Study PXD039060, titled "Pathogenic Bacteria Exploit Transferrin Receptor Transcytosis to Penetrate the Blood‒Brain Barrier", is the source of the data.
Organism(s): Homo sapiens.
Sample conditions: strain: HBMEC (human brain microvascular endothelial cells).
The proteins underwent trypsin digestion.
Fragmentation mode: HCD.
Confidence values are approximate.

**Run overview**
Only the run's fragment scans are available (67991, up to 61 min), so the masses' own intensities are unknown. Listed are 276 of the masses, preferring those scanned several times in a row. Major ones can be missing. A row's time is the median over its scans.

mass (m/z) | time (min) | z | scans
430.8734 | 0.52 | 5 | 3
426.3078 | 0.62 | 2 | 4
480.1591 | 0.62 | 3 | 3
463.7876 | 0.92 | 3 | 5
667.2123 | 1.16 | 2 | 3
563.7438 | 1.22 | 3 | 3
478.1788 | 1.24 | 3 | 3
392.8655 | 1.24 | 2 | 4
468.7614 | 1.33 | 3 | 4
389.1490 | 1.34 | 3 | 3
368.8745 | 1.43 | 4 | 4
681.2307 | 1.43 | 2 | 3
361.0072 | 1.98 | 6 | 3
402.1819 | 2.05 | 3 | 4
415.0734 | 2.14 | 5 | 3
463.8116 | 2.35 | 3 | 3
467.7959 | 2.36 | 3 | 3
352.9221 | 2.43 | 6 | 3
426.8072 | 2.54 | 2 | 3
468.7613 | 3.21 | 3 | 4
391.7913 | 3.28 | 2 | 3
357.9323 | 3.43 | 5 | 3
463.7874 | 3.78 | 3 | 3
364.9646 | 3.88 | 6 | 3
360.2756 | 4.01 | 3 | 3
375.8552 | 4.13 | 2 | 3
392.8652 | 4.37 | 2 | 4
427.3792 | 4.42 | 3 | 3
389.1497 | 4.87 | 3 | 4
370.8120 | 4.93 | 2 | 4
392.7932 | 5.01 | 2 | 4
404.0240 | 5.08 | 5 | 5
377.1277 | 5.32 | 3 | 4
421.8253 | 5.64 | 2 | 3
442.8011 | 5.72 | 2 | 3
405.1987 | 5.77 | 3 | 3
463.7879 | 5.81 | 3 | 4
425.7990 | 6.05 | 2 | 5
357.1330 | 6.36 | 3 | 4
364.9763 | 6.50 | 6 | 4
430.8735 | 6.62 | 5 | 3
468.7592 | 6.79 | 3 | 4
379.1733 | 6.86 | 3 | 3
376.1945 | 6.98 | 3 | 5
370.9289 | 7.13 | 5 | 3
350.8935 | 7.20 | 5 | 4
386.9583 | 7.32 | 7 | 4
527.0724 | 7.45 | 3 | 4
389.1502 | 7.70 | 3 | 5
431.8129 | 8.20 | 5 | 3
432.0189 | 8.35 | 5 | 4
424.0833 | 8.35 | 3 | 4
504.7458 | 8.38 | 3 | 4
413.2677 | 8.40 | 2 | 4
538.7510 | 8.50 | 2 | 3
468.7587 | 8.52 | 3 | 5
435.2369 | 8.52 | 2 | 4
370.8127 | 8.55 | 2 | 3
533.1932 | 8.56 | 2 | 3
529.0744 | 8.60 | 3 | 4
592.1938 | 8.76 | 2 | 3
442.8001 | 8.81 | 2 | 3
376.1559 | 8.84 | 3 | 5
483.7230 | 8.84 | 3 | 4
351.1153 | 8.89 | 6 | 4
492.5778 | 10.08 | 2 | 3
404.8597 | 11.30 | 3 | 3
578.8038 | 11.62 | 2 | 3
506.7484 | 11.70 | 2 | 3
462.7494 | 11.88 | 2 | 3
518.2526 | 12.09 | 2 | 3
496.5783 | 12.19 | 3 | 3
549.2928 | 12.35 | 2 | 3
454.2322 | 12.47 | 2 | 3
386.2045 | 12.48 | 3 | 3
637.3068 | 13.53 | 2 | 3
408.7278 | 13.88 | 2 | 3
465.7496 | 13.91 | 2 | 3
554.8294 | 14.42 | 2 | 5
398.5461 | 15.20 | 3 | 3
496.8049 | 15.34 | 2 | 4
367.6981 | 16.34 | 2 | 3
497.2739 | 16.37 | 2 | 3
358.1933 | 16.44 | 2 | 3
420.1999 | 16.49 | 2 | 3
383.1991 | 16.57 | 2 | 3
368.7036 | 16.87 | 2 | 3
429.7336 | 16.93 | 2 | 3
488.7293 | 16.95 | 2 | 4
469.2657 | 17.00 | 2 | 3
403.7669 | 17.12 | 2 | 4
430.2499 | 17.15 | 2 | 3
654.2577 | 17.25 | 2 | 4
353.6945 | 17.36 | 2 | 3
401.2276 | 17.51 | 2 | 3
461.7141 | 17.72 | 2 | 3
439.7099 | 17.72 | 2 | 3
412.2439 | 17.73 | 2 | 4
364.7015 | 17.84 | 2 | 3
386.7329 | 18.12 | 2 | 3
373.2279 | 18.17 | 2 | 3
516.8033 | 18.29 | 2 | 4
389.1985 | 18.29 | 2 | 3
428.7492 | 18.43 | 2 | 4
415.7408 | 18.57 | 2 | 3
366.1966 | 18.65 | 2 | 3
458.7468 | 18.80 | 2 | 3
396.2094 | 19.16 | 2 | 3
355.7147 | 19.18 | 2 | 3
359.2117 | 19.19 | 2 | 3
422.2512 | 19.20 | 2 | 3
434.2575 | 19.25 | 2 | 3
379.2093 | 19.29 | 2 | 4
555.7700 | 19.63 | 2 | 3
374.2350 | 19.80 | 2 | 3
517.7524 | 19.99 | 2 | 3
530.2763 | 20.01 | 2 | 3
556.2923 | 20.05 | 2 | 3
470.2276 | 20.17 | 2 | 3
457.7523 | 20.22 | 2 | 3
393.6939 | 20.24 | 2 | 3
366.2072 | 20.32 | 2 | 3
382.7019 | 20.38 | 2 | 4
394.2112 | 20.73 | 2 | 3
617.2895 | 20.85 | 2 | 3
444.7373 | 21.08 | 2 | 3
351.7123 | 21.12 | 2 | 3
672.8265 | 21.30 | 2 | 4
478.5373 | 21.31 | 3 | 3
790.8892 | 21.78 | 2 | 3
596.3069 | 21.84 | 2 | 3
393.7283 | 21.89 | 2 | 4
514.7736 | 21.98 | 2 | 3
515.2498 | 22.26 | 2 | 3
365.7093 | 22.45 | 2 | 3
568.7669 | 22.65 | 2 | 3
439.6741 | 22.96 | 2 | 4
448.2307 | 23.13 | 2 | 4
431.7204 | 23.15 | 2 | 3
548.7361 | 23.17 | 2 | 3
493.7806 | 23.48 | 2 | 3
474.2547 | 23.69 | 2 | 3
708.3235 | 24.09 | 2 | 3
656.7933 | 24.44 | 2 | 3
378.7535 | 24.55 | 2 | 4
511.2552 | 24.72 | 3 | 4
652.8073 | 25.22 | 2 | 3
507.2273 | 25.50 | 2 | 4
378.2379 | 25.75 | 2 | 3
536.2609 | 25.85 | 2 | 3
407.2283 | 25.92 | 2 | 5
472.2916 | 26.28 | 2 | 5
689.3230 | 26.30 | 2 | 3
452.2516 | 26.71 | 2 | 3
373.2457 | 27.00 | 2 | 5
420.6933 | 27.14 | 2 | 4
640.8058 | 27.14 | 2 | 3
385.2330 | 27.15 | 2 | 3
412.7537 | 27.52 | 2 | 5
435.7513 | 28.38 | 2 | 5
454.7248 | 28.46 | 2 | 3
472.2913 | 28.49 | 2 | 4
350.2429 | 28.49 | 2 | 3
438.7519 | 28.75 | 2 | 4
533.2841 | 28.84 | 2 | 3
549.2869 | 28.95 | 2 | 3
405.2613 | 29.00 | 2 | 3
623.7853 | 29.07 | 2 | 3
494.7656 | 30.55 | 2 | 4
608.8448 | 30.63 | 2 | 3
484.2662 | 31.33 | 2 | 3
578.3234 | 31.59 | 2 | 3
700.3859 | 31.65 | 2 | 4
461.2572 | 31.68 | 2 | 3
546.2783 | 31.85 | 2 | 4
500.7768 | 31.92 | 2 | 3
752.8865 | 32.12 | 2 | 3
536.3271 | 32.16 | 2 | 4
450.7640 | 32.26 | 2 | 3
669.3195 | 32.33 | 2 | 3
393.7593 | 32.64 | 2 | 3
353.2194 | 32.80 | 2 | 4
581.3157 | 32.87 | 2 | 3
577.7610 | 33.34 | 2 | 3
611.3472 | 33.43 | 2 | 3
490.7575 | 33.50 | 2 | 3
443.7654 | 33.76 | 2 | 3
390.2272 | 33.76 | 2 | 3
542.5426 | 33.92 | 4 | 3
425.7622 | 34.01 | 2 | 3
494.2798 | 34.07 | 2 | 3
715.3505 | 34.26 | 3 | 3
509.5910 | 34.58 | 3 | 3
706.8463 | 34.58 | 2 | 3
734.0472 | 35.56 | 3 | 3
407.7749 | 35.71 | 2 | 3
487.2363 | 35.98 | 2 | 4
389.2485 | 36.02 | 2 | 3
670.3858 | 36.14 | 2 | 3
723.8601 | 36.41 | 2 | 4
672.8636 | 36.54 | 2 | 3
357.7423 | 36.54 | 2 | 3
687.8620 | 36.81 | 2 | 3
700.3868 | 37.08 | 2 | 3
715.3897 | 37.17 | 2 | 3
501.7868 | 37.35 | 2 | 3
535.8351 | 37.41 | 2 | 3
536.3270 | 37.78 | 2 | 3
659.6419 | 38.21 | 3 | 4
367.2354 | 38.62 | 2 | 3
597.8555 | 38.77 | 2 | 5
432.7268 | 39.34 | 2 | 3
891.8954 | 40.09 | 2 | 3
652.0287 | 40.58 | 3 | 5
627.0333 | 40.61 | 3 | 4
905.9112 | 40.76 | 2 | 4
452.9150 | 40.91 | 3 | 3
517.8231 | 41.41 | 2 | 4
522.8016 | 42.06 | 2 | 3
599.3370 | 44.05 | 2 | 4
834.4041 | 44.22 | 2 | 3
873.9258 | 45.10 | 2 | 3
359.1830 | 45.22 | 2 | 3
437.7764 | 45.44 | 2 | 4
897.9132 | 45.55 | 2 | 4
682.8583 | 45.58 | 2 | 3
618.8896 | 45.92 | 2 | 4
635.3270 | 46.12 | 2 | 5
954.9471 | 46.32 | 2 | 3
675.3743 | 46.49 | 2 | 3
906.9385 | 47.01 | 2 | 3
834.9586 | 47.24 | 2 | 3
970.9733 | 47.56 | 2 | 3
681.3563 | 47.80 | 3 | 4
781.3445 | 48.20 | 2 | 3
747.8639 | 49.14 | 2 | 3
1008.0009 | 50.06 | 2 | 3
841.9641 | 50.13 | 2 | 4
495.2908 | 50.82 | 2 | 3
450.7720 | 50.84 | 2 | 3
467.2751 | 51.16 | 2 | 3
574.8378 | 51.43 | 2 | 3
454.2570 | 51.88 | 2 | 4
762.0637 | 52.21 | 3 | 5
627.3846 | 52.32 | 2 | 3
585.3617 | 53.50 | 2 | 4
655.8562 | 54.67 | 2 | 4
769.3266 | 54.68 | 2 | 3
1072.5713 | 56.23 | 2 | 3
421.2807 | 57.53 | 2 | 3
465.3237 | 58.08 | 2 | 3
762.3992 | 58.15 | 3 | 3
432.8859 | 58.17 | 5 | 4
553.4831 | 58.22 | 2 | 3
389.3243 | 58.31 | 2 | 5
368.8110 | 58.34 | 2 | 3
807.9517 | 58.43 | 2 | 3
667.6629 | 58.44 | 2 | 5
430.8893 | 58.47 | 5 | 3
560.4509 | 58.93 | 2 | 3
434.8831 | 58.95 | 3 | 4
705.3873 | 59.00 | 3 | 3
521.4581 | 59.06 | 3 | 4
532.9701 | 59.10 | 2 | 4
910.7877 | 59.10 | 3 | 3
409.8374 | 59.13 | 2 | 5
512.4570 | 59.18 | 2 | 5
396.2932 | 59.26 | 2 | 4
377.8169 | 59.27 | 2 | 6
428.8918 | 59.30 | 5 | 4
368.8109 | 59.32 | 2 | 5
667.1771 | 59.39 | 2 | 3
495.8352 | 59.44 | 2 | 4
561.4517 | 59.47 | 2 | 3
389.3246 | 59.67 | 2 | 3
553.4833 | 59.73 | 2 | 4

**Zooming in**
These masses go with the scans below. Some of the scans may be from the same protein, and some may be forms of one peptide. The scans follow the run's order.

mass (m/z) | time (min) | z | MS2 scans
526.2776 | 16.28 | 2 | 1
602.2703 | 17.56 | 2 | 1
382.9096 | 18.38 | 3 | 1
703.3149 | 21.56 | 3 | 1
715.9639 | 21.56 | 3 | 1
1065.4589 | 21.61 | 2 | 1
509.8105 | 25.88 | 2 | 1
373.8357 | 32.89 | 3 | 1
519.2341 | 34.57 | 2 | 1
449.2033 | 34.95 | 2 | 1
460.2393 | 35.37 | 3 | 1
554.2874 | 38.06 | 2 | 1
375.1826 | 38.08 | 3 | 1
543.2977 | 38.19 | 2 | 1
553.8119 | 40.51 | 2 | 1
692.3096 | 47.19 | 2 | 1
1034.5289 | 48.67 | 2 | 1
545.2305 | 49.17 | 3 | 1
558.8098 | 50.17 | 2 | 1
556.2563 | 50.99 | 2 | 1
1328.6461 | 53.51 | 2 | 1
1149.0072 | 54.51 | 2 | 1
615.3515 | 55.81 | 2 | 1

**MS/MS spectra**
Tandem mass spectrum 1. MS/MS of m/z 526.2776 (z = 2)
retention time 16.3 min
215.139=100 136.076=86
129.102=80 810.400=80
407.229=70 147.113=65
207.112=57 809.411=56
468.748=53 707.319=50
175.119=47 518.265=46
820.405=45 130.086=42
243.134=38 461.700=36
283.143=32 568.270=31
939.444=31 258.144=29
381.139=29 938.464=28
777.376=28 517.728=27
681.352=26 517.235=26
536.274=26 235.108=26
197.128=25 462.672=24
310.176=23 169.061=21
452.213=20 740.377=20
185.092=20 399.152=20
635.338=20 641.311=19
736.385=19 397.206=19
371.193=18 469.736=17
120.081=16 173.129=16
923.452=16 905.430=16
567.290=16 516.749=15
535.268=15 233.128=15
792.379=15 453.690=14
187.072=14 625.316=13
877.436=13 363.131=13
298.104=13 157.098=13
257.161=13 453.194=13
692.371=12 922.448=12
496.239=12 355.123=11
Proposed sequence: LEQIAAEQK, carrying a sodium ion in place of a proton (+21.982 Da) at an undetermined site - good
From: RNA-binding protein Raly (RALY, Q9UKM9)
Marked peaks:
147.113 → y_1 +K
568.270 → y_5
681.352 → y_6 +I
809.411 → y_7 +Q
938.464 → y_8 +E
469.736 → y_8++
243.134 → b_2 +LE
371.193 → b_3 +Q
777.376 → b_7
905.430 → b_8 +Q
129.102 → y_1-H2O
130.086 → y_1-NH3
257.161 → y_2-H2O
258.144 → y_2-NH3
792.379 → y_7-NH3
215.139 → a_2
877.436 → a_8

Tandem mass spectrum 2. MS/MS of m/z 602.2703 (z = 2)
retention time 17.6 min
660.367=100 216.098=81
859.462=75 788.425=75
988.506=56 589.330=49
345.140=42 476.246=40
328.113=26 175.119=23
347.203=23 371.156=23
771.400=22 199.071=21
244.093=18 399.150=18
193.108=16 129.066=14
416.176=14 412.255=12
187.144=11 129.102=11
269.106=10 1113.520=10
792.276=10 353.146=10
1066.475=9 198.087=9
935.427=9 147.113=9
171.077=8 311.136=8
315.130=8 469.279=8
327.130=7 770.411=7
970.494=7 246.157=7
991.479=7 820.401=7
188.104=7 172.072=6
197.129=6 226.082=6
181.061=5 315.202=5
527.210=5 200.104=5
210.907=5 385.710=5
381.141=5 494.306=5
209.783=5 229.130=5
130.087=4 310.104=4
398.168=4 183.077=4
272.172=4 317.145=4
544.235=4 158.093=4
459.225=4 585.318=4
Proposed sequence: HMDGMYGPPAK - good
From: AT-rich interactive domain-containing protein 1B (ARID1B, Q8NFD5)
Marked peaks:
147.113 → y_1 +K
315.202 → y_3 +PA
412.255 → y_4 +P
469.279 → y_5 +G
820.401 → y_8 +GMY
935.427 → y_9 +D
1066.475 → y_10 +M
269.106 → b_2 +HM
792.276 → b_7
129.102 → y_1-H2O
130.087 → y_1-NH3
Probable co-eluting peptide: TNEAQAIETAR (2+), giving y_1 175.119, b_2 216.098, y_2 246.157, b_3 345.140, y_3 347.203, b_4 416.176, y_4 476.246, b_5 544.235, y_5 589.330, y_6 660.367, y_7 788.425, y_8 859.462, y_9 988.506

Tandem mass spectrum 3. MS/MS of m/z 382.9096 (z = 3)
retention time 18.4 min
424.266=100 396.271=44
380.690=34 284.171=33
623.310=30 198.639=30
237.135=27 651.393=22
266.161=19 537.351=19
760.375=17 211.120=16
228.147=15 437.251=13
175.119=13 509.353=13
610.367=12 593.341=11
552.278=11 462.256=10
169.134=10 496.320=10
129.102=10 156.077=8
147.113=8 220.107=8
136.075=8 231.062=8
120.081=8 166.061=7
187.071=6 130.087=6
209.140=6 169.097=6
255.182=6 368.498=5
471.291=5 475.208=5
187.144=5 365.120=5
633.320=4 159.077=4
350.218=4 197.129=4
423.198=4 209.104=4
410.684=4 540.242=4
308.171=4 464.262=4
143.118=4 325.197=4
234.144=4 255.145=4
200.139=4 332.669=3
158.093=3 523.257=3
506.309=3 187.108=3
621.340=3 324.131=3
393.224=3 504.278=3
Proposed sequence: ARPVINIVHK - firm
From: Integrin alpha-3 (ITGA3, P26006)
Marked peaks:
147.113 → y_1 +K
284.171 → y_2 +H
496.320 → y_4 +IV
610.367 → y_5 +N
228.147 → b_2 +AR
325.197 → b_3 +P
424.266 → b_4 +V
537.351 → b_5 +I
651.393 → b_6 +N
129.102 → y_1-H2O
130.087 → y_1-NH3
266.161 → y_2-H2O
593.341 → y_5-NH3
211.120 → b_2-NH3
308.171 → b_3-NH3
396.271 → a_4
509.353 → a_5
350.218 → internal IVH
464.262 → internal NIVH

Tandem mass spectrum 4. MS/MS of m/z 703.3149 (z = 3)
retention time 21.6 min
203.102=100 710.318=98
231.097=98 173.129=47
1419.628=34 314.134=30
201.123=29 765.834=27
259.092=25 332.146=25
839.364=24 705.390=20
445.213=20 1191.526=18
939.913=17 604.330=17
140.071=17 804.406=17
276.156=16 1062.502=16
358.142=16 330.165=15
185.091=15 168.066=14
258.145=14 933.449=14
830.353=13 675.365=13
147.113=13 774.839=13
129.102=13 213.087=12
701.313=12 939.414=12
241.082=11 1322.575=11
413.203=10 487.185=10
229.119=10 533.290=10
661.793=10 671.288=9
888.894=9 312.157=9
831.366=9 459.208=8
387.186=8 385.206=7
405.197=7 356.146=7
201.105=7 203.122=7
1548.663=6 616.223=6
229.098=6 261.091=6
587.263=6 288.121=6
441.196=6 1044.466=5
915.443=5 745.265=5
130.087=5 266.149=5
Proposed sequence: TETVEEPMEEEEAAKEEK - firm
From: Endoplasmin (HSP90B1, P14625)
Marked peaks:
147.113 → y_1 +K
276.156 → y_2 +E
405.197 → y_3 +E
203.102 → y_3++
533.290 → y_4 +K
604.330 → y_5 +A
675.365 → y_6 +A
804.406 → y_7 +E
933.449 → y_8 +E
1062.502 → y_9 +E
1191.526 → y_10 +E
1322.575 → y_11 +M
661.793 → y_11++
1419.628 → y_12 +P
710.318 → y_12++
1548.663 → y_13 +E
774.839 → y_13++
839.364 → y_14++ +E
888.894 → y_15++ +V
939.414 → y_16++ +T
231.097 → b_2 +TE
332.146 → b_3 +T
129.102 → y_1-H2O
130.087 → y_1-NH3
258.145 → y_2-H2O
387.186 → y_3-H2O
915.443 → y_8-H2O
587.263 → y_10-H2O++
701.313 → y_12-H2O++
765.834 → y_13-H2O++
830.353 → y_14-H2O++
213.087 → b_2-H2O
314.134 → b_3-H2O
413.203 → b_4-H2O
671.288 → b_6-H2O
173.129 → internal TV-CO
201.105 → internal PM-CO
201.123 → internal TV
229.098 → internal PM
229.119 → internal VE
241.082 → internal EE-H2O
259.092 → internal EE
261.091 → internal ME
312.157 → internal ETV-H2O
330.165 → internal ETV
356.146 → internal EEP
358.142 → internal EPM
459.208 → internal ETVE
487.185 → internal EEPM
616.223 → internal PMEEE
745.265 → internal PMEEEE
939.913 → y_16++ iso1

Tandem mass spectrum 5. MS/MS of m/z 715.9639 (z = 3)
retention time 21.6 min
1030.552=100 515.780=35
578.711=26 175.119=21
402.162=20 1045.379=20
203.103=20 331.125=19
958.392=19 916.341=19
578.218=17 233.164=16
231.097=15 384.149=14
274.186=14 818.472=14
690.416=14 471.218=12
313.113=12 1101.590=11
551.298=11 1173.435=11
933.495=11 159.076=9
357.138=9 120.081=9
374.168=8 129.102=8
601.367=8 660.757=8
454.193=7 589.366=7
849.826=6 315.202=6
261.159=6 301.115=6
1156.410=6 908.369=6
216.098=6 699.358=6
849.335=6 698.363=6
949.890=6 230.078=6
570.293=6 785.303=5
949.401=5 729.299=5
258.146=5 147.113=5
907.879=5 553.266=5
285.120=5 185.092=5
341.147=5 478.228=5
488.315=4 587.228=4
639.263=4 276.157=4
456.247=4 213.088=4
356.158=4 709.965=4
Proposed sequence: TETVEEPMEEEEAAKEEK plus a calcium ion in place of two protons (+37.947 Da), site not determined - tentative
From: Endoplasmin (HSP90B1, P14625), if the peptide is right
Marked peaks:
147.113 → y_1 +K
276.157 → y_2 +E
203.103 → y_3++ +E
729.299 → y_12++
907.879 → y_15++ +VEE
958.392 → y_16++ +T
639.263 → y_16+++
231.097 → b_2 +TE
129.102 → y_1-H2O
258.146 → y_2-H2O
785.303 → y_13-NH3++
849.335 → y_14-H2O++
849.826 → y_14-NH3++
949.401 → y_16-H2O++
949.890 → y_16-NH3++
213.088 → b_2-H2O
709.965 → parent-H2O+++

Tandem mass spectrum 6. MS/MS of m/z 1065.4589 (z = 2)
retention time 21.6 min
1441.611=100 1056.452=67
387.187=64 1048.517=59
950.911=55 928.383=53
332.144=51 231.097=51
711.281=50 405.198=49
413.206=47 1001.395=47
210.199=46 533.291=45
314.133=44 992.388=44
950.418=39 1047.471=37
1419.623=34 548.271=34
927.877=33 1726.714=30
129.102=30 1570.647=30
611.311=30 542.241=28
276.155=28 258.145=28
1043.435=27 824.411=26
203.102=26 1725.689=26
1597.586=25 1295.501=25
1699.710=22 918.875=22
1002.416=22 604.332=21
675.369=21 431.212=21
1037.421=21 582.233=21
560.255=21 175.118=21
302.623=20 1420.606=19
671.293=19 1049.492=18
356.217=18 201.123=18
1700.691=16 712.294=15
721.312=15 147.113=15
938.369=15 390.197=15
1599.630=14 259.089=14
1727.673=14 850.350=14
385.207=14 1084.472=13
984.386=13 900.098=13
Compared with scan 4, this peptide measures about 21.98 Da heavier. The peaks in common include that scan's b_2, b_3, y_1, y_2, y_3, y_4, y_5 and y_6. Shifted by that mass, divided by the ion's charge: that scan's y_9 to 1084.472, y_12 to 1441.611, y_12++ to 721.312, y_13 to 1570.647, y_14++ to 850.350.
Proposed sequence: TETVEEPMEEEEAAKEEK + a sodium ion in place of a proton (+21.982 Da) (site open) - good
From: Endoplasmin (HSP90B1, P14625)
Marked peaks:
147.113 → y_1 +K
276.155 → y_2 +E
405.198 → y_3 +E
533.291 → y_4 +K
604.332 → y_5 +A
675.369 → y_6 +A
1084.472 → y_9 +E[Cation:Na]EE
1441.611 → y_12 +PME
721.312 → y_12++
1570.647 → y_13 +E
1699.710 → y_14 +E
850.350 → y_14++
950.418 → y_16++ +TV
231.097 → b_2 +TE
332.144 → b_3 +T
431.212 → b_4 +V
560.255 → b_5 +E
1725.689 → b_15
927.877 → b_16++ +E
992.388 → b_17++ +E
129.102 → y_1-H2O
258.145 → y_2-H2O
387.187 → y_3-H2O
712.294 → y_12-H2O++
314.133 → b_3-H2O
413.206 → b_4-H2O
542.241 → b_5-H2O
671.293 → b_6-H2O
918.875 → b_16-H2O++
203.102 → a_2
1056.452 → parent-H2O++
201.123 → internal TV
259.089 → internal EE
928.383 → b_16++ iso1
950.911 → y_16++ iso1

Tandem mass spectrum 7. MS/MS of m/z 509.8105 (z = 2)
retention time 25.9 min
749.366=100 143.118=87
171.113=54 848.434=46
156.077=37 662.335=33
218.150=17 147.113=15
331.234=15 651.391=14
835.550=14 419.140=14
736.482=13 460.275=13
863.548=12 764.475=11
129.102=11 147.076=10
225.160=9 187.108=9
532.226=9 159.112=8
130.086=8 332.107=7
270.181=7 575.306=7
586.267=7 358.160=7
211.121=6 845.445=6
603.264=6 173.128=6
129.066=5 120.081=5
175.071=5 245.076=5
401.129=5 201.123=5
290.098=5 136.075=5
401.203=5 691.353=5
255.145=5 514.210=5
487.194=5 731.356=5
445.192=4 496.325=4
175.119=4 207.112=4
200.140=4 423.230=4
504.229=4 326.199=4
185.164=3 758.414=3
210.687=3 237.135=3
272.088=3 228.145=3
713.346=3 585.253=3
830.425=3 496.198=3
Proposed sequence: ARPVINIVH - tentative
From: Integrin alpha-3 (ITGA3, P26006), if the peptide is right
Marked peaks:
156.077 → y_1 +H
255.145 → y_2 +V
228.145 → b_2 +AR
651.391 → b_6
326.199 → b_6++
764.475 → b_7 +I
863.548 → b_8 +V
237.135 → y_2-H2O
211.121 → b_2-NH3
736.482 → a_7
835.550 → a_8

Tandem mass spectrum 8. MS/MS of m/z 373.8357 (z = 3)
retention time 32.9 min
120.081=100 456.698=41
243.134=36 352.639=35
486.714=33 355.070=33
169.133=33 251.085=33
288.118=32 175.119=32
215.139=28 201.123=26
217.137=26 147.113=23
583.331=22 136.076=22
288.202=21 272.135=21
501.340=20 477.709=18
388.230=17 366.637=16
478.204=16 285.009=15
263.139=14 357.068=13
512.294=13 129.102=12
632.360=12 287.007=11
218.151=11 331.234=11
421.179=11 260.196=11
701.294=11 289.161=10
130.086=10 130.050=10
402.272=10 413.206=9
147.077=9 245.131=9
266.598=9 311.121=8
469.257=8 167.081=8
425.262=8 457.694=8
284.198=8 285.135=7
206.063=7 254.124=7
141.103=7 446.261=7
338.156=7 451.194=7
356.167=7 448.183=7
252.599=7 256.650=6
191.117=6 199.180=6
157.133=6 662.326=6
Proposed sequence: FAFQAEVNR plus a calcium ion in place of two protons (+37.947 Da), site not determined - good
From: Endoplasmin (HSP90B1, P14625)
Marked peaks:
175.119 → y_1 +R
289.161 → y_2 +N
388.230 → y_3 +V
451.194 → y_7++
486.714 → y_8++ +A
272.135 → y_2-NH3
477.709 → y_8-H2O++
478.204 → y_8-NH3++
191.117 → a_2
120.081 → imm. F

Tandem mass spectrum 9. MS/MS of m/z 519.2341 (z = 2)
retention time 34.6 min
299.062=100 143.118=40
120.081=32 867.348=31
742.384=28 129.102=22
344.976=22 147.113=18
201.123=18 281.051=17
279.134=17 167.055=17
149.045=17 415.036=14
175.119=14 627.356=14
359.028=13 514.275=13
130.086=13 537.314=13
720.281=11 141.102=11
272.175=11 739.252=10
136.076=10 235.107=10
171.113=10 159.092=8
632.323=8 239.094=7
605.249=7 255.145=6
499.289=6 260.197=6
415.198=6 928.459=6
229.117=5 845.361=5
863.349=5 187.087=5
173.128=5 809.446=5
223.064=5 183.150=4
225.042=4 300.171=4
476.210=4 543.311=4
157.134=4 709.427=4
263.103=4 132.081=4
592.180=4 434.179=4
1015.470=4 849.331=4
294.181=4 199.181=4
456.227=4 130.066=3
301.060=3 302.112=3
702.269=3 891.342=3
Proposed sequence: GLFDEYGSK with a sodium ion in place of a proton (+21.982 Da); the site is not settled - good
From: Endoplasmin (HSP90B1, P14625) (or a close relative)
Marked peaks:
147.113 → y_1 +K
605.249 → y_5
720.281 → y_6 +D
867.348 → y_7 +F
434.179 → y_7++
171.113 → b_2 +GL
891.342 → b_8
129.102 → y_1-H2O
130.086 → y_1-NH3
702.269 → y_6-H2O
849.331 → y_7-H2O
300.171 → b_3-H2O
415.198 → b_4-H2O
143.118 → a_2
863.349 → a_8
120.081 → imm. F
136.076 → imm. Y

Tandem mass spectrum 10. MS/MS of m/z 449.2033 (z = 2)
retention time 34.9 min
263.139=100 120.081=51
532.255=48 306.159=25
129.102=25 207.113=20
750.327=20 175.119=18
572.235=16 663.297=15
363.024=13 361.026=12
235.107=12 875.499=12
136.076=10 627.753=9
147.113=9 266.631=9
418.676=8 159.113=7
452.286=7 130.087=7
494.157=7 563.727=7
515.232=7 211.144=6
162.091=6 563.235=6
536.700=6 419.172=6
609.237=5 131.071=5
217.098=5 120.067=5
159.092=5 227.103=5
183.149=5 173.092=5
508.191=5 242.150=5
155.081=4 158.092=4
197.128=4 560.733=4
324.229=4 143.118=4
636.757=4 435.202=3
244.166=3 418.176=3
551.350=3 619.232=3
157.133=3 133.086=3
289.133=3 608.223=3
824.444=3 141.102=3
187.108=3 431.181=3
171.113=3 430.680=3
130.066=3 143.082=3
Proposed sequence: FSMPEMR - firm
From: Integrin alpha-3 (ITGA3, P26006)
Marked peaks:
175.119 → y_1 +R
306.159 → y_2 +M
435.202 → y_3 +E
532.255 → y_4 +P
266.631 → y_4++
663.297 → y_5 +M
750.327 → y_6 +S
235.107 → b_2 +FS
158.092 → y_1-NH3
289.133 → y_2-NH3
418.176 → y_3-NH3
515.232 → y_4-NH3
217.098 → b_2-H2O
207.113 → a_2
120.081 → imm. F

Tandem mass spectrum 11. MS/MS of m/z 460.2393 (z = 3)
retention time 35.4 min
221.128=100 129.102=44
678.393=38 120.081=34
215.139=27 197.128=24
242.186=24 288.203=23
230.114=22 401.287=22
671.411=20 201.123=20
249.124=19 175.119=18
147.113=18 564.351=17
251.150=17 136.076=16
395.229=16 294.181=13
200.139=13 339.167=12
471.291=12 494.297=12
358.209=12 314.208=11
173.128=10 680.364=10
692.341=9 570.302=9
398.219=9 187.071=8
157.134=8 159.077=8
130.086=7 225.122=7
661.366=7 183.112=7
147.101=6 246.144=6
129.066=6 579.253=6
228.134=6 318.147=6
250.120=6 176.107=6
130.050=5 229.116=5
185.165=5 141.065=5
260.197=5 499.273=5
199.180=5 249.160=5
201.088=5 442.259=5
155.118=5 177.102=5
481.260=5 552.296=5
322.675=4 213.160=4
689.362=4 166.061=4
Proposed sequence: IHFTAEGEVTFK - firm
From: Endoplasmin (HSP90B1, P14625) (or a close relative)
Marked peaks:
147.113 → y_1 +K
294.181 → y_2 +F
395.229 → y_3 +T
494.297 → y_4 +V
680.364 → y_6 +GE
251.150 → b_2 +IH
398.219 → b_3 +F
499.273 → b_4 +T
570.302 → b_5 +A
129.102 → y_1-H2O
130.086 → y_1-NH3
481.260 → b_4-H2O
552.296 → b_5-H2O
120.081 → imm. F

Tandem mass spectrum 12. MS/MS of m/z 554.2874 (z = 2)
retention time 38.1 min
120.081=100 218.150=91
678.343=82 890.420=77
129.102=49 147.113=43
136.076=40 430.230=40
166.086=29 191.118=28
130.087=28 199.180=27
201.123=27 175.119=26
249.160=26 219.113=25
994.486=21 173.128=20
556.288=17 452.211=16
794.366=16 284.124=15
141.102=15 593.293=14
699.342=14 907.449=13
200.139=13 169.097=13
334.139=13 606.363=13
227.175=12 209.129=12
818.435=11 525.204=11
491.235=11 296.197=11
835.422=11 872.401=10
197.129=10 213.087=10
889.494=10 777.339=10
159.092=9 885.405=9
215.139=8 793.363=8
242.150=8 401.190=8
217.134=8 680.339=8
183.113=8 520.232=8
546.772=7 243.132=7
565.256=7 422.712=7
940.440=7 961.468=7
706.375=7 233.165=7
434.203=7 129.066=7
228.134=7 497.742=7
Proposed sequence: LSLNIDPDAK and a sodium ion in place of a proton (+21.982 Da), position not fixed by the fragments - good
From: Endoplasmin (HSP90B1, P14625)
Marked peaks:
147.113 → y_1 +K
218.150 → y_2 +A
430.230 → y_4 +PD
284.124 → y_5++ +D[Cation:Na]
794.366 → y_7 +NI
907.449 → y_8 +L
994.486 → y_9 +S
497.742 → y_9++
201.123 → b_2 +LS
678.343 → b_6
890.420 → b_8 +PD
961.468 → b_9 +A
129.102 → y_1-H2O
130.087 → y_1-NH3
200.139 → y_2-H2O
777.339 → y_7-NH3
183.113 → b_2-H2O
296.197 → b_3-H2O
173.128 → a_2
213.087 → internal PD
228.134 → internal LN

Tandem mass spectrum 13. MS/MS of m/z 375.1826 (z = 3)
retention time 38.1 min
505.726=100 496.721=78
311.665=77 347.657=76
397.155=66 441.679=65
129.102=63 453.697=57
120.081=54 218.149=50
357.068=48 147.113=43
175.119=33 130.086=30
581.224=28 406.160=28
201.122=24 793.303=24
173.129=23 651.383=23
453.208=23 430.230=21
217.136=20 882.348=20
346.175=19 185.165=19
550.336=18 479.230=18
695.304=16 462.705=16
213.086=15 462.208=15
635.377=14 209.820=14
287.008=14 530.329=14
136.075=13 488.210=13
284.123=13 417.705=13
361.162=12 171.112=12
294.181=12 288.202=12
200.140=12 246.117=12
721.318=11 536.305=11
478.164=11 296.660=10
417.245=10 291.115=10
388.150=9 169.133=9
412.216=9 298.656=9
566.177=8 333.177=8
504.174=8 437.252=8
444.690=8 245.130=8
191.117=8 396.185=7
Relative to scan 12, this peptide measures about 15.97 Da heavier. Shared peaks include scan 12's b_2, y_1, y_2 and y_4. Moved by the same mass, divided by the ion's charge: that scan's y_9++ to 505.726.
Proposed sequence: LSLNIDPDAK with a calcium ion in place of two protons (+37.947 Da); the site is not settled - good
From: Endoplasmin (HSP90B1, P14625)
Marked peaks:
147.113 → y_1 +K
218.149 → y_2 +A
333.177 → y_3 +D
430.230 → y_4 +P
462.208 → y_8++
505.726 → y_9++ +S
201.122 → b_2 +LS
129.102 → y_1-H2O
130.086 → y_1-NH3
200.140 → y_2-H2O
412.216 → y_4-H2O
566.177 → y_5-NH3
793.303 → y_7-NH3
397.155 → y_7-NH3++
453.208 → y_8-H2O++
453.697 → y_8-NH3++
496.721 → y_9-H2O++
173.129 → a_2
284.123 → internal PDA

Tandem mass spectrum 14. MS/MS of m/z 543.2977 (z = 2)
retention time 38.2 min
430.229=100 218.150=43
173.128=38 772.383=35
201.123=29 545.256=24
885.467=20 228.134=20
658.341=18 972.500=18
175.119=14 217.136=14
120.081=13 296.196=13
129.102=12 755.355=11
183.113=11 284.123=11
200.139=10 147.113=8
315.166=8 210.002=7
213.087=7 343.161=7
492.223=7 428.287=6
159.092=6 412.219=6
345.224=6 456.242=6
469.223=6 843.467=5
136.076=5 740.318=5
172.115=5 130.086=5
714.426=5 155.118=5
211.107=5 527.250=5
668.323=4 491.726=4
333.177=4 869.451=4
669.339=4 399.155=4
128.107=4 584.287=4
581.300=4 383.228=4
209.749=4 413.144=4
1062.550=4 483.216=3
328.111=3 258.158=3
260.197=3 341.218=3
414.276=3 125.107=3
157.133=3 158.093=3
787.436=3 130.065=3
Compared with scan 12, this peptide measures about 21.98 Da lighter. Recurring here: scan 12's b_2, y_1, y_2 and y_4. Shifted by that mass: that scan's y_7 to 772.383, y_8 to 885.467, y_9 to 972.500.
Proposed sequence: LSLNIDPDAK - firm
From: Endoplasmin (HSP90B1, P14625)
Marked peaks:
147.113 → y_1 +K
218.150 → y_2 +A
333.177 → y_3 +D
430.229 → y_4 +P
545.256 → y_5 +D
658.341 → y_6 +I
772.383 → y_7 +N
885.467 → y_8 +L
972.500 → y_9 +S
201.123 → b_2 +LS
129.102 → y_1-H2O
130.086 → y_1-NH3
200.139 → y_2-H2O
315.166 → y_3-H2O
412.219 → y_4-H2O
527.250 → y_5-H2O
755.355 → y_7-NH3
183.113 → b_2-H2O
296.196 → b_3-H2O
173.128 → a_2
213.087 → internal DP
228.134 → internal LN
284.123 → internal PDA
328.111 → internal DPD
341.218 → internal LNI
343.161 → internal NID
456.242 → internal LNID

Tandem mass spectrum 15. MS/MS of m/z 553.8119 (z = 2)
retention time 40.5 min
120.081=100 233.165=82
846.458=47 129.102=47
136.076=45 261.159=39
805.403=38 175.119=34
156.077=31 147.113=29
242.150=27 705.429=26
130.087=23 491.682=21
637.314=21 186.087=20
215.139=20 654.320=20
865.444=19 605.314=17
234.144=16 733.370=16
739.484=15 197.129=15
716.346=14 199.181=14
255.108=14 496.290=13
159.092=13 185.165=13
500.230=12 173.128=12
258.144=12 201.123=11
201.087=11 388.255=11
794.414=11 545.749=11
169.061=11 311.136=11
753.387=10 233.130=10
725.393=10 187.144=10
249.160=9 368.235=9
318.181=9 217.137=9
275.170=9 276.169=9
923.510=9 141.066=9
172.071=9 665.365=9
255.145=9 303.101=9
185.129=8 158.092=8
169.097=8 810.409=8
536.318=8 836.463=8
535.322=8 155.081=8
Proposed sequence: FLLQEEISK - firm
From: Caspase-8 (CASP8, Q14790)
Marked peaks:
147.113 → y_1 +K
234.144 → y_2 +S
605.314 → y_5 +EEI
733.370 → y_6 +Q
846.458 → y_7 +L
261.159 → b_2 +FL
129.102 → y_1-H2O
130.087 → y_1-NH3
716.346 → y_6-NH3
233.165 → a_2
500.230 → internal LQEE
120.081 → imm. F

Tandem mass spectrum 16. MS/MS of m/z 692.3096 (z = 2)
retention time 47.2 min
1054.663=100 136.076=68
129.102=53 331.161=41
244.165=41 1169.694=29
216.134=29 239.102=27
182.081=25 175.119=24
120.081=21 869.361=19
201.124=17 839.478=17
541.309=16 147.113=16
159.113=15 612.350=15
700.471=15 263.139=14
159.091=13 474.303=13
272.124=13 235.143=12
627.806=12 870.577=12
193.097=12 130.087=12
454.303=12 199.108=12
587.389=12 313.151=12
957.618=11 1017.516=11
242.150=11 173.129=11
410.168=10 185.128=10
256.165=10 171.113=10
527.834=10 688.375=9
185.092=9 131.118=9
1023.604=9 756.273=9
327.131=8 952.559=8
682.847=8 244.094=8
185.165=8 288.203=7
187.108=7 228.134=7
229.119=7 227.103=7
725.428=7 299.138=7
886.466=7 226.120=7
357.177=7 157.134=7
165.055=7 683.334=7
Proposed sequence: DPEDQGNLYIGY - fair
From: Integrin alpha-3 (ITGA3, P26006), if the peptide is right
Marked peaks:
182.081 → y_1 +Y
239.102 → y_2 +G
756.273 → b_7
869.361 → b_8 +L
185.092 → a_2
136.076 → imm. Y

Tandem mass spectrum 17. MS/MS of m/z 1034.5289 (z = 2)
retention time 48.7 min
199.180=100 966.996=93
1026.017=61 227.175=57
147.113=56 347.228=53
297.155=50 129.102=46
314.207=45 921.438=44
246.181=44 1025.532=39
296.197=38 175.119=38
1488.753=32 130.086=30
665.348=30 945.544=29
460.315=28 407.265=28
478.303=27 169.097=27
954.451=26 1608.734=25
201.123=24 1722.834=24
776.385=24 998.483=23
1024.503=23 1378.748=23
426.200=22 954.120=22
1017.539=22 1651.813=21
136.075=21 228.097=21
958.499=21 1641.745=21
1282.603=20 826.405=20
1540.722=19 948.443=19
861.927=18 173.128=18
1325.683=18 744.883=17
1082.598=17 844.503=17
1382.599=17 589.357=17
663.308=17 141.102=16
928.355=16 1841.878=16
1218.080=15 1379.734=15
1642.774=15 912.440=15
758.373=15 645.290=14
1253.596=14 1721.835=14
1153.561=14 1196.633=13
Proposed sequence: LISLTDENALSGNEELTVK with a sodium ion in place of a proton (+21.982 Da); the site is not settled - good
From: Endoplasmin (HSP90B1, P14625)
Marked peaks:
147.113 → y_1 +K
246.181 → y_2 +V
347.228 → y_3 +T
460.315 → y_4 +L
589.357 → y_5 +E
998.483 → y_9
1540.722 → y_14
1641.745 → y_15 +T
1841.878 → y_17 +SL
921.438 → y_17++
227.175 → b_2 +LI
314.207 → b_3 +S
1608.734 → b_15
1721.835 → b_16 +L
129.102 → y_1-H2O
130.086 → y_1-NH3
912.440 → y_17-H2O++
296.197 → b_3-H2O
199.180 → a_2
1025.532 → parent-H2O++
1026.017 → parent-NH3++
173.128 → internal IS-CO
201.123 → internal IS
1722.834 → b_16 iso1

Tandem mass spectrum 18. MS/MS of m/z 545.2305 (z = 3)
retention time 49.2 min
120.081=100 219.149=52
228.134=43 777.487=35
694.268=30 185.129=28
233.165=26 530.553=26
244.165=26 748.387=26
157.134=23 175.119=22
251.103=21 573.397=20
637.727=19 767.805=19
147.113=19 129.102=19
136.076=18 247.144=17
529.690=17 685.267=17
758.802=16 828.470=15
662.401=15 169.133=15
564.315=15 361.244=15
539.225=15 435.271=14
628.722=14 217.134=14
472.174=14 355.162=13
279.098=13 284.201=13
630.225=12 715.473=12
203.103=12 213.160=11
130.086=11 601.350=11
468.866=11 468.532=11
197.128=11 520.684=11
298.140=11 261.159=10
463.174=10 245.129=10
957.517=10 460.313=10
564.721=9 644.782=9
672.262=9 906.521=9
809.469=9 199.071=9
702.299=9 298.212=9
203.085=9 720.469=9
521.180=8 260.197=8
Proposed sequence: VFITDDFHDMMPK with a calcium ion in place of two protons (+37.947 Da) (unlocalised) - good
From: Endoplasmin (HSP90B1, P14625)
Marked peaks:
147.113 → y_1 +K
244.165 → y_2 +P
472.174 → y_7++
529.690 → y_8++ +D
637.727 → y_10++ +TD
694.268 → y_11++ +I
767.805 → y_12++ +F
247.144 → b_2 +VF
564.721 → b_9++
129.102 → y_1-H2O
130.086 → y_1-NH3
463.174 → y_7-H2O++
520.684 → y_8-H2O++
521.180 → y_8-NH3++
628.722 → y_10-H2O++
685.267 → y_11-H2O++
758.802 → y_12-H2O++
219.149 → a_2
539.225 → parent-H2O+++
120.081 → imm. F

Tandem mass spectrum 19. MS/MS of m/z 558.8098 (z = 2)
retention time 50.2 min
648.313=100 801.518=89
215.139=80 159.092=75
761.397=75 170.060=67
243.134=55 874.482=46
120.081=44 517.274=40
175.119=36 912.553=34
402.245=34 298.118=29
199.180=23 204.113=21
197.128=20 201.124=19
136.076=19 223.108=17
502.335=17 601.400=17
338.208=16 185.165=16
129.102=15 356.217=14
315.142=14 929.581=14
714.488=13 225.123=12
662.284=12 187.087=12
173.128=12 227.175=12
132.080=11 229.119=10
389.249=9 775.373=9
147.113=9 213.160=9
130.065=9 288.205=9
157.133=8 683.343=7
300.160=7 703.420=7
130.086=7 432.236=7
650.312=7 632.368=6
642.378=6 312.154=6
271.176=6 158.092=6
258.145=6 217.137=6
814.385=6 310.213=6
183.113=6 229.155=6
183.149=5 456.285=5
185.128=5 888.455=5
Proposed sequence: ELLLMDNLR - firm
From: Integrin alpha-3 (ITGA3, P26006)
Marked peaks:
175.119 → y_1 +R
288.205 → y_2 +L
402.245 → y_3 +N
517.274 → y_4 +D
648.313 → y_5 +M
761.397 → y_6 +L
874.482 → y_7 +L
243.134 → b_2 +EL
356.217 → b_3 +L
158.092 → y_1-NH3
271.176 → y_2-NH3
225.123 → b_2-H2O
338.208 → b_3-H2O
215.139 → a_2

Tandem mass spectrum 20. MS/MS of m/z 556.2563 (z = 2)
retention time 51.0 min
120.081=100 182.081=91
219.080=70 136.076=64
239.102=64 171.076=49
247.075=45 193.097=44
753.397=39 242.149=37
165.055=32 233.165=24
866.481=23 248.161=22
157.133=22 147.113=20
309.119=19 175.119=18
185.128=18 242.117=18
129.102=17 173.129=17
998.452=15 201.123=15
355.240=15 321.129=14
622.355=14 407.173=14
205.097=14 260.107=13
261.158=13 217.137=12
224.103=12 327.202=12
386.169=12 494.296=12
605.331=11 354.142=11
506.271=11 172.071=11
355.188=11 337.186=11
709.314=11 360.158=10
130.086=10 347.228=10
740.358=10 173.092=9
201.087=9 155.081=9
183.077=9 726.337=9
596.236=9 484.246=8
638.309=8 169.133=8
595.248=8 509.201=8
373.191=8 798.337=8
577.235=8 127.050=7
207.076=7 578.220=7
Proposed sequence: EAGNPGSLFGY - firm
From: Integrin alpha-3 (ITGA3, P26006)
Marked peaks:
182.081 → y_1 +Y
239.102 → y_2 +G
386.169 → y_3 +F
740.358 → y_7
201.087 → b_2 +EA
726.337 → b_8
183.077 → b_2-H2O
354.142 → b_4-H2O
509.201 → b_6-NH3
595.248 → b_7-H2O
596.236 → b_7-NH3
709.314 → b_8-NH3
173.092 → a_2
120.081 → imm. F
136.076 → imm. Y

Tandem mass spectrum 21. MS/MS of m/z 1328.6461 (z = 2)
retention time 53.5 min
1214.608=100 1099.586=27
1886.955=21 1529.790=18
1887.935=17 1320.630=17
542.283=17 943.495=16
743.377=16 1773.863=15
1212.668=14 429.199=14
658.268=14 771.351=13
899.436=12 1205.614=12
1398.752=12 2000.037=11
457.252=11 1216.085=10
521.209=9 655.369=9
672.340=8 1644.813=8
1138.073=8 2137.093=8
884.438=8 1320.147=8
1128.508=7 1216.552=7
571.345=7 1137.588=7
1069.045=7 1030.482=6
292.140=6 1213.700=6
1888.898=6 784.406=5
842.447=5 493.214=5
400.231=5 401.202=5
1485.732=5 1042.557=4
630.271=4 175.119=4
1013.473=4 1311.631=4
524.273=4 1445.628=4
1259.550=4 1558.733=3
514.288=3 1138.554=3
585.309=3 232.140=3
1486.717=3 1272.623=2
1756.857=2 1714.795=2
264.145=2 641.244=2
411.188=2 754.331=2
Proposed sequence: not identified

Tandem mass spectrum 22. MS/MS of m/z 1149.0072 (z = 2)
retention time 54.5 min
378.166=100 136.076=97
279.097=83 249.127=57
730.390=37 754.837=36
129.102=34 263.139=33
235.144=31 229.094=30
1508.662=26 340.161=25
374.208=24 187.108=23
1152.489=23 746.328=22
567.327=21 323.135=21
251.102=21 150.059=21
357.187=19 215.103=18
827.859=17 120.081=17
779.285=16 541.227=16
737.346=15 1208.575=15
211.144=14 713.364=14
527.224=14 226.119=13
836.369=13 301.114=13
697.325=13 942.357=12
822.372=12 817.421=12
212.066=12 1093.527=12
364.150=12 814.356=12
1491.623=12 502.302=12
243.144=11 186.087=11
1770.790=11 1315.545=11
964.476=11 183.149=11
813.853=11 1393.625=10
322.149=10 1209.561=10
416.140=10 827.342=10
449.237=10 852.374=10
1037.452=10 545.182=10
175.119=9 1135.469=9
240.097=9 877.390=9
Proposed sequence: NNKPLYSFEDNADYVYDVM - firm
From: Cytoplasmic dynein 1 intermediate chain 2 (DYNC1I2, Q13409)
Marked peaks:
150.059 → y_1 +M
249.127 → y_2 +V
364.150 → y_3 +D
527.224 → y_4 +Y
229.094 → b_2 +NN
357.187 → b_3 +K
567.327 → b_5 +PL
730.390 → b_6 +Y
817.421 → b_7 +S
964.476 → b_8 +F
1093.527 → b_9 +E
1208.575 → b_10 +D
1393.625 → b_12 +NA
697.325 → b_12++
1508.662 → b_13 +D
754.837 → b_13++
836.369 → b_14++ +Y
1770.790 → b_15 +V
212.066 → b_2-NH3
340.161 → b_3-NH3
713.364 → b_6-NH3
1491.623 → b_13-NH3
746.328 → b_13-NH3++
827.859 → b_14-NH3++
877.390 → b_15-NH3++
183.149 → internal PL-CO
186.087 → internal NA
187.108 → internal DV-CO
211.144 → internal PL
215.103 → internal DV
235.144 → internal YV-CO
243.144 → internal NK
251.102 → internal YS
263.139 → internal YV
279.097 → internal DY
301.114 → internal DNA
374.208 → internal PLY
378.166 → internal DYV
416.140 → internal DNAD
502.302 → internal KPLY
541.227 → internal DYVY
737.346 → internal PLYSFE
120.081 → imm. F
136.076 → imm. Y

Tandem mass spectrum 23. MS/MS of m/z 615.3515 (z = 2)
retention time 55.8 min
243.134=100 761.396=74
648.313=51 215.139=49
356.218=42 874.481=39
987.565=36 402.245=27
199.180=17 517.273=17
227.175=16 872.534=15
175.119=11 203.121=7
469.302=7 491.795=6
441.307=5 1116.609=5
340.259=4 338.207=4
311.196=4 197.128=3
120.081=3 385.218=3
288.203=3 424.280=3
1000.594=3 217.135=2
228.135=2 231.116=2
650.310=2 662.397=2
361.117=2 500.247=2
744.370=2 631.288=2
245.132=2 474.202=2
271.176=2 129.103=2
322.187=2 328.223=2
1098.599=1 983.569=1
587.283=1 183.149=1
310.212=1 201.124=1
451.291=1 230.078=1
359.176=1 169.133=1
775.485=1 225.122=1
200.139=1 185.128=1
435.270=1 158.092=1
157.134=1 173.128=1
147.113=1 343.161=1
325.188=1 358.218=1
Relative to scan 19, this peptide measures about 113.08 Da heavier. Shared peaks include that scan's y_1, y_2, y_3, y_4, y_5, y_6 and y_7. Shifted by that mass: scan 19's b_2 to 356.218 (b_3 here), b_3 to 469.302 (b_4 here).
Proposed sequence: LELLLMDNLR - firm
From: Integrin alpha-3 (ITGA3, P26006)
Marked peaks:
175.119 → y_1 +R
288.203 → y_2 +L
402.245 → y_3 +N
517.273 → y_4 +D
648.313 → y_5 +M
761.396 → y_6 +L
874.481 → y_7 +L
987.565 → y_8 +L
1116.609 → y_9 +E
243.134 → b_2 +LE
356.218 → b_3 +L
469.302 → b_4 +L
158.092 → y_1-NH3
271.176 → y_2-NH3
385.218 → y_3-NH3
500.247 → y_4-NH3
631.288 → y_5-NH3
744.370 → y_6-NH3
1098.599 → y_9-H2O
225.122 → b_2-H2O
338.207 → b_3-H2O
451.291 → b_4-H2O
215.139 → a_2
328.223 → a_3
441.307 → a_4
199.180 → internal LL-CO
200.139 → internal NL-CO
217.135 → internal LM-CO
227.175 → internal LL
228.135 → internal NL
230.078 → internal DN
245.132 → internal LM
340.259 → internal LLL
343.161 → internal DNL
358.218 → internal LLM
361.117 → internal MDN
474.202 → internal LMDN

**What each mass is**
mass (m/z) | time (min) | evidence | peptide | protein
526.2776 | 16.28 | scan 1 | LEQIAAEQK with a sodium ion in place of a proton (+21.982 Da); the site is not settled | RALY
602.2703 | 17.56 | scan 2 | HMDGMYGPPAK | ARID1B
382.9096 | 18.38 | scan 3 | ARPVINIVHK | ITGA3
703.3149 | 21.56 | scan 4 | TETVEEPMEEEEAAKEEK | HSP90B1
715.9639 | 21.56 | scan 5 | TETVEEPMEEEEAAKEEK with a calcium ion in place of two protons (+37.947 Da) (unlocalised) (only a guess) | HSP90B1, if the peptide is right
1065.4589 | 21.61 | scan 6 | TETVEEPMEEEEAAKEEK plus a sodium ion in place of a proton (+21.982 Da), site not determined | HSP90B1
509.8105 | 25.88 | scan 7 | ARPVINIVH (only a guess) | ITGA3, if the peptide is right
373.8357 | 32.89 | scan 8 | FAFQAEVNR + a calcium ion in place of two protons (+37.947 Da) (site open) | HSP90B1
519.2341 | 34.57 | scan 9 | GLFDEYGSK with a sodium ion in place of a proton (+21.982 Da); the site is not settled | HSP90B1 (or a close relative)
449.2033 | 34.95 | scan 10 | FSMPEMR | ITGA3
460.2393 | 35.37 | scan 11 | IHFTAEGEVTFK | HSP90B1 (or a close relative)
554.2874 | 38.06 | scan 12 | LSLNIDPDAK and a sodium ion in place of a proton (+21.982 Da), position not fixed by the fragments | HSP90B1
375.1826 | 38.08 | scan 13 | LSLNIDPDAK plus a calcium ion in place of two protons (+37.947 Da), site not determined | HSP90B1
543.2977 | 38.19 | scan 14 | LSLNIDPDAK | HSP90B1
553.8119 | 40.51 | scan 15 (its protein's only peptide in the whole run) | FLLQEEISK | CASP8 (rests on one peptide)
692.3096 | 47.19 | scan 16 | DPEDQGNLYIGY (uncertain) | ITGA3, if the peptide is right
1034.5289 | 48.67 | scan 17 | LISLTDENALSGNEELTVK with a sodium ion in place of a proton (+21.982 Da); the site is not settled | HSP90B1
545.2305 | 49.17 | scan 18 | VFITDDFHDMMPK, carrying a calcium ion in place of two protons (+37.947 Da) at an undetermined site | HSP90B1
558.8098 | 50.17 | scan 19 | ELLLMDNLR | ITGA3
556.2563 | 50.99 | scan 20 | EAGNPGSLFGY | ITGA3
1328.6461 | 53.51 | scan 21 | unlabelled | -
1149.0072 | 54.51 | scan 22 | NNKPLYSFEDNADYVYDVM | DYNC1I2
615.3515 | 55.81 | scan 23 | LELLLMDNLR | ITGA3

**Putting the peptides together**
- Scans 3, 10, 19, 20 and 23: 5 peptides of Integrin alpha-3 (ITGA3, P26006). These scans cover residues 44-54, 462-471, 543-549 and 553-562 of its 1051 residues. Scans 7 and 16 may belong here too.
- Scans 4, 6, 8, 9, 11, 12, 13, 14, 17 and 18: 7 peptides of Endoplasmin (HSP90B1, P14625). These scans cover residues 76-84, 117-135, 286-303, 373-384, 396-404, 416-428 and 745-754 of its 803 residues. 2 of the peptides could also come from a close relative. Scan 5 may belong here too.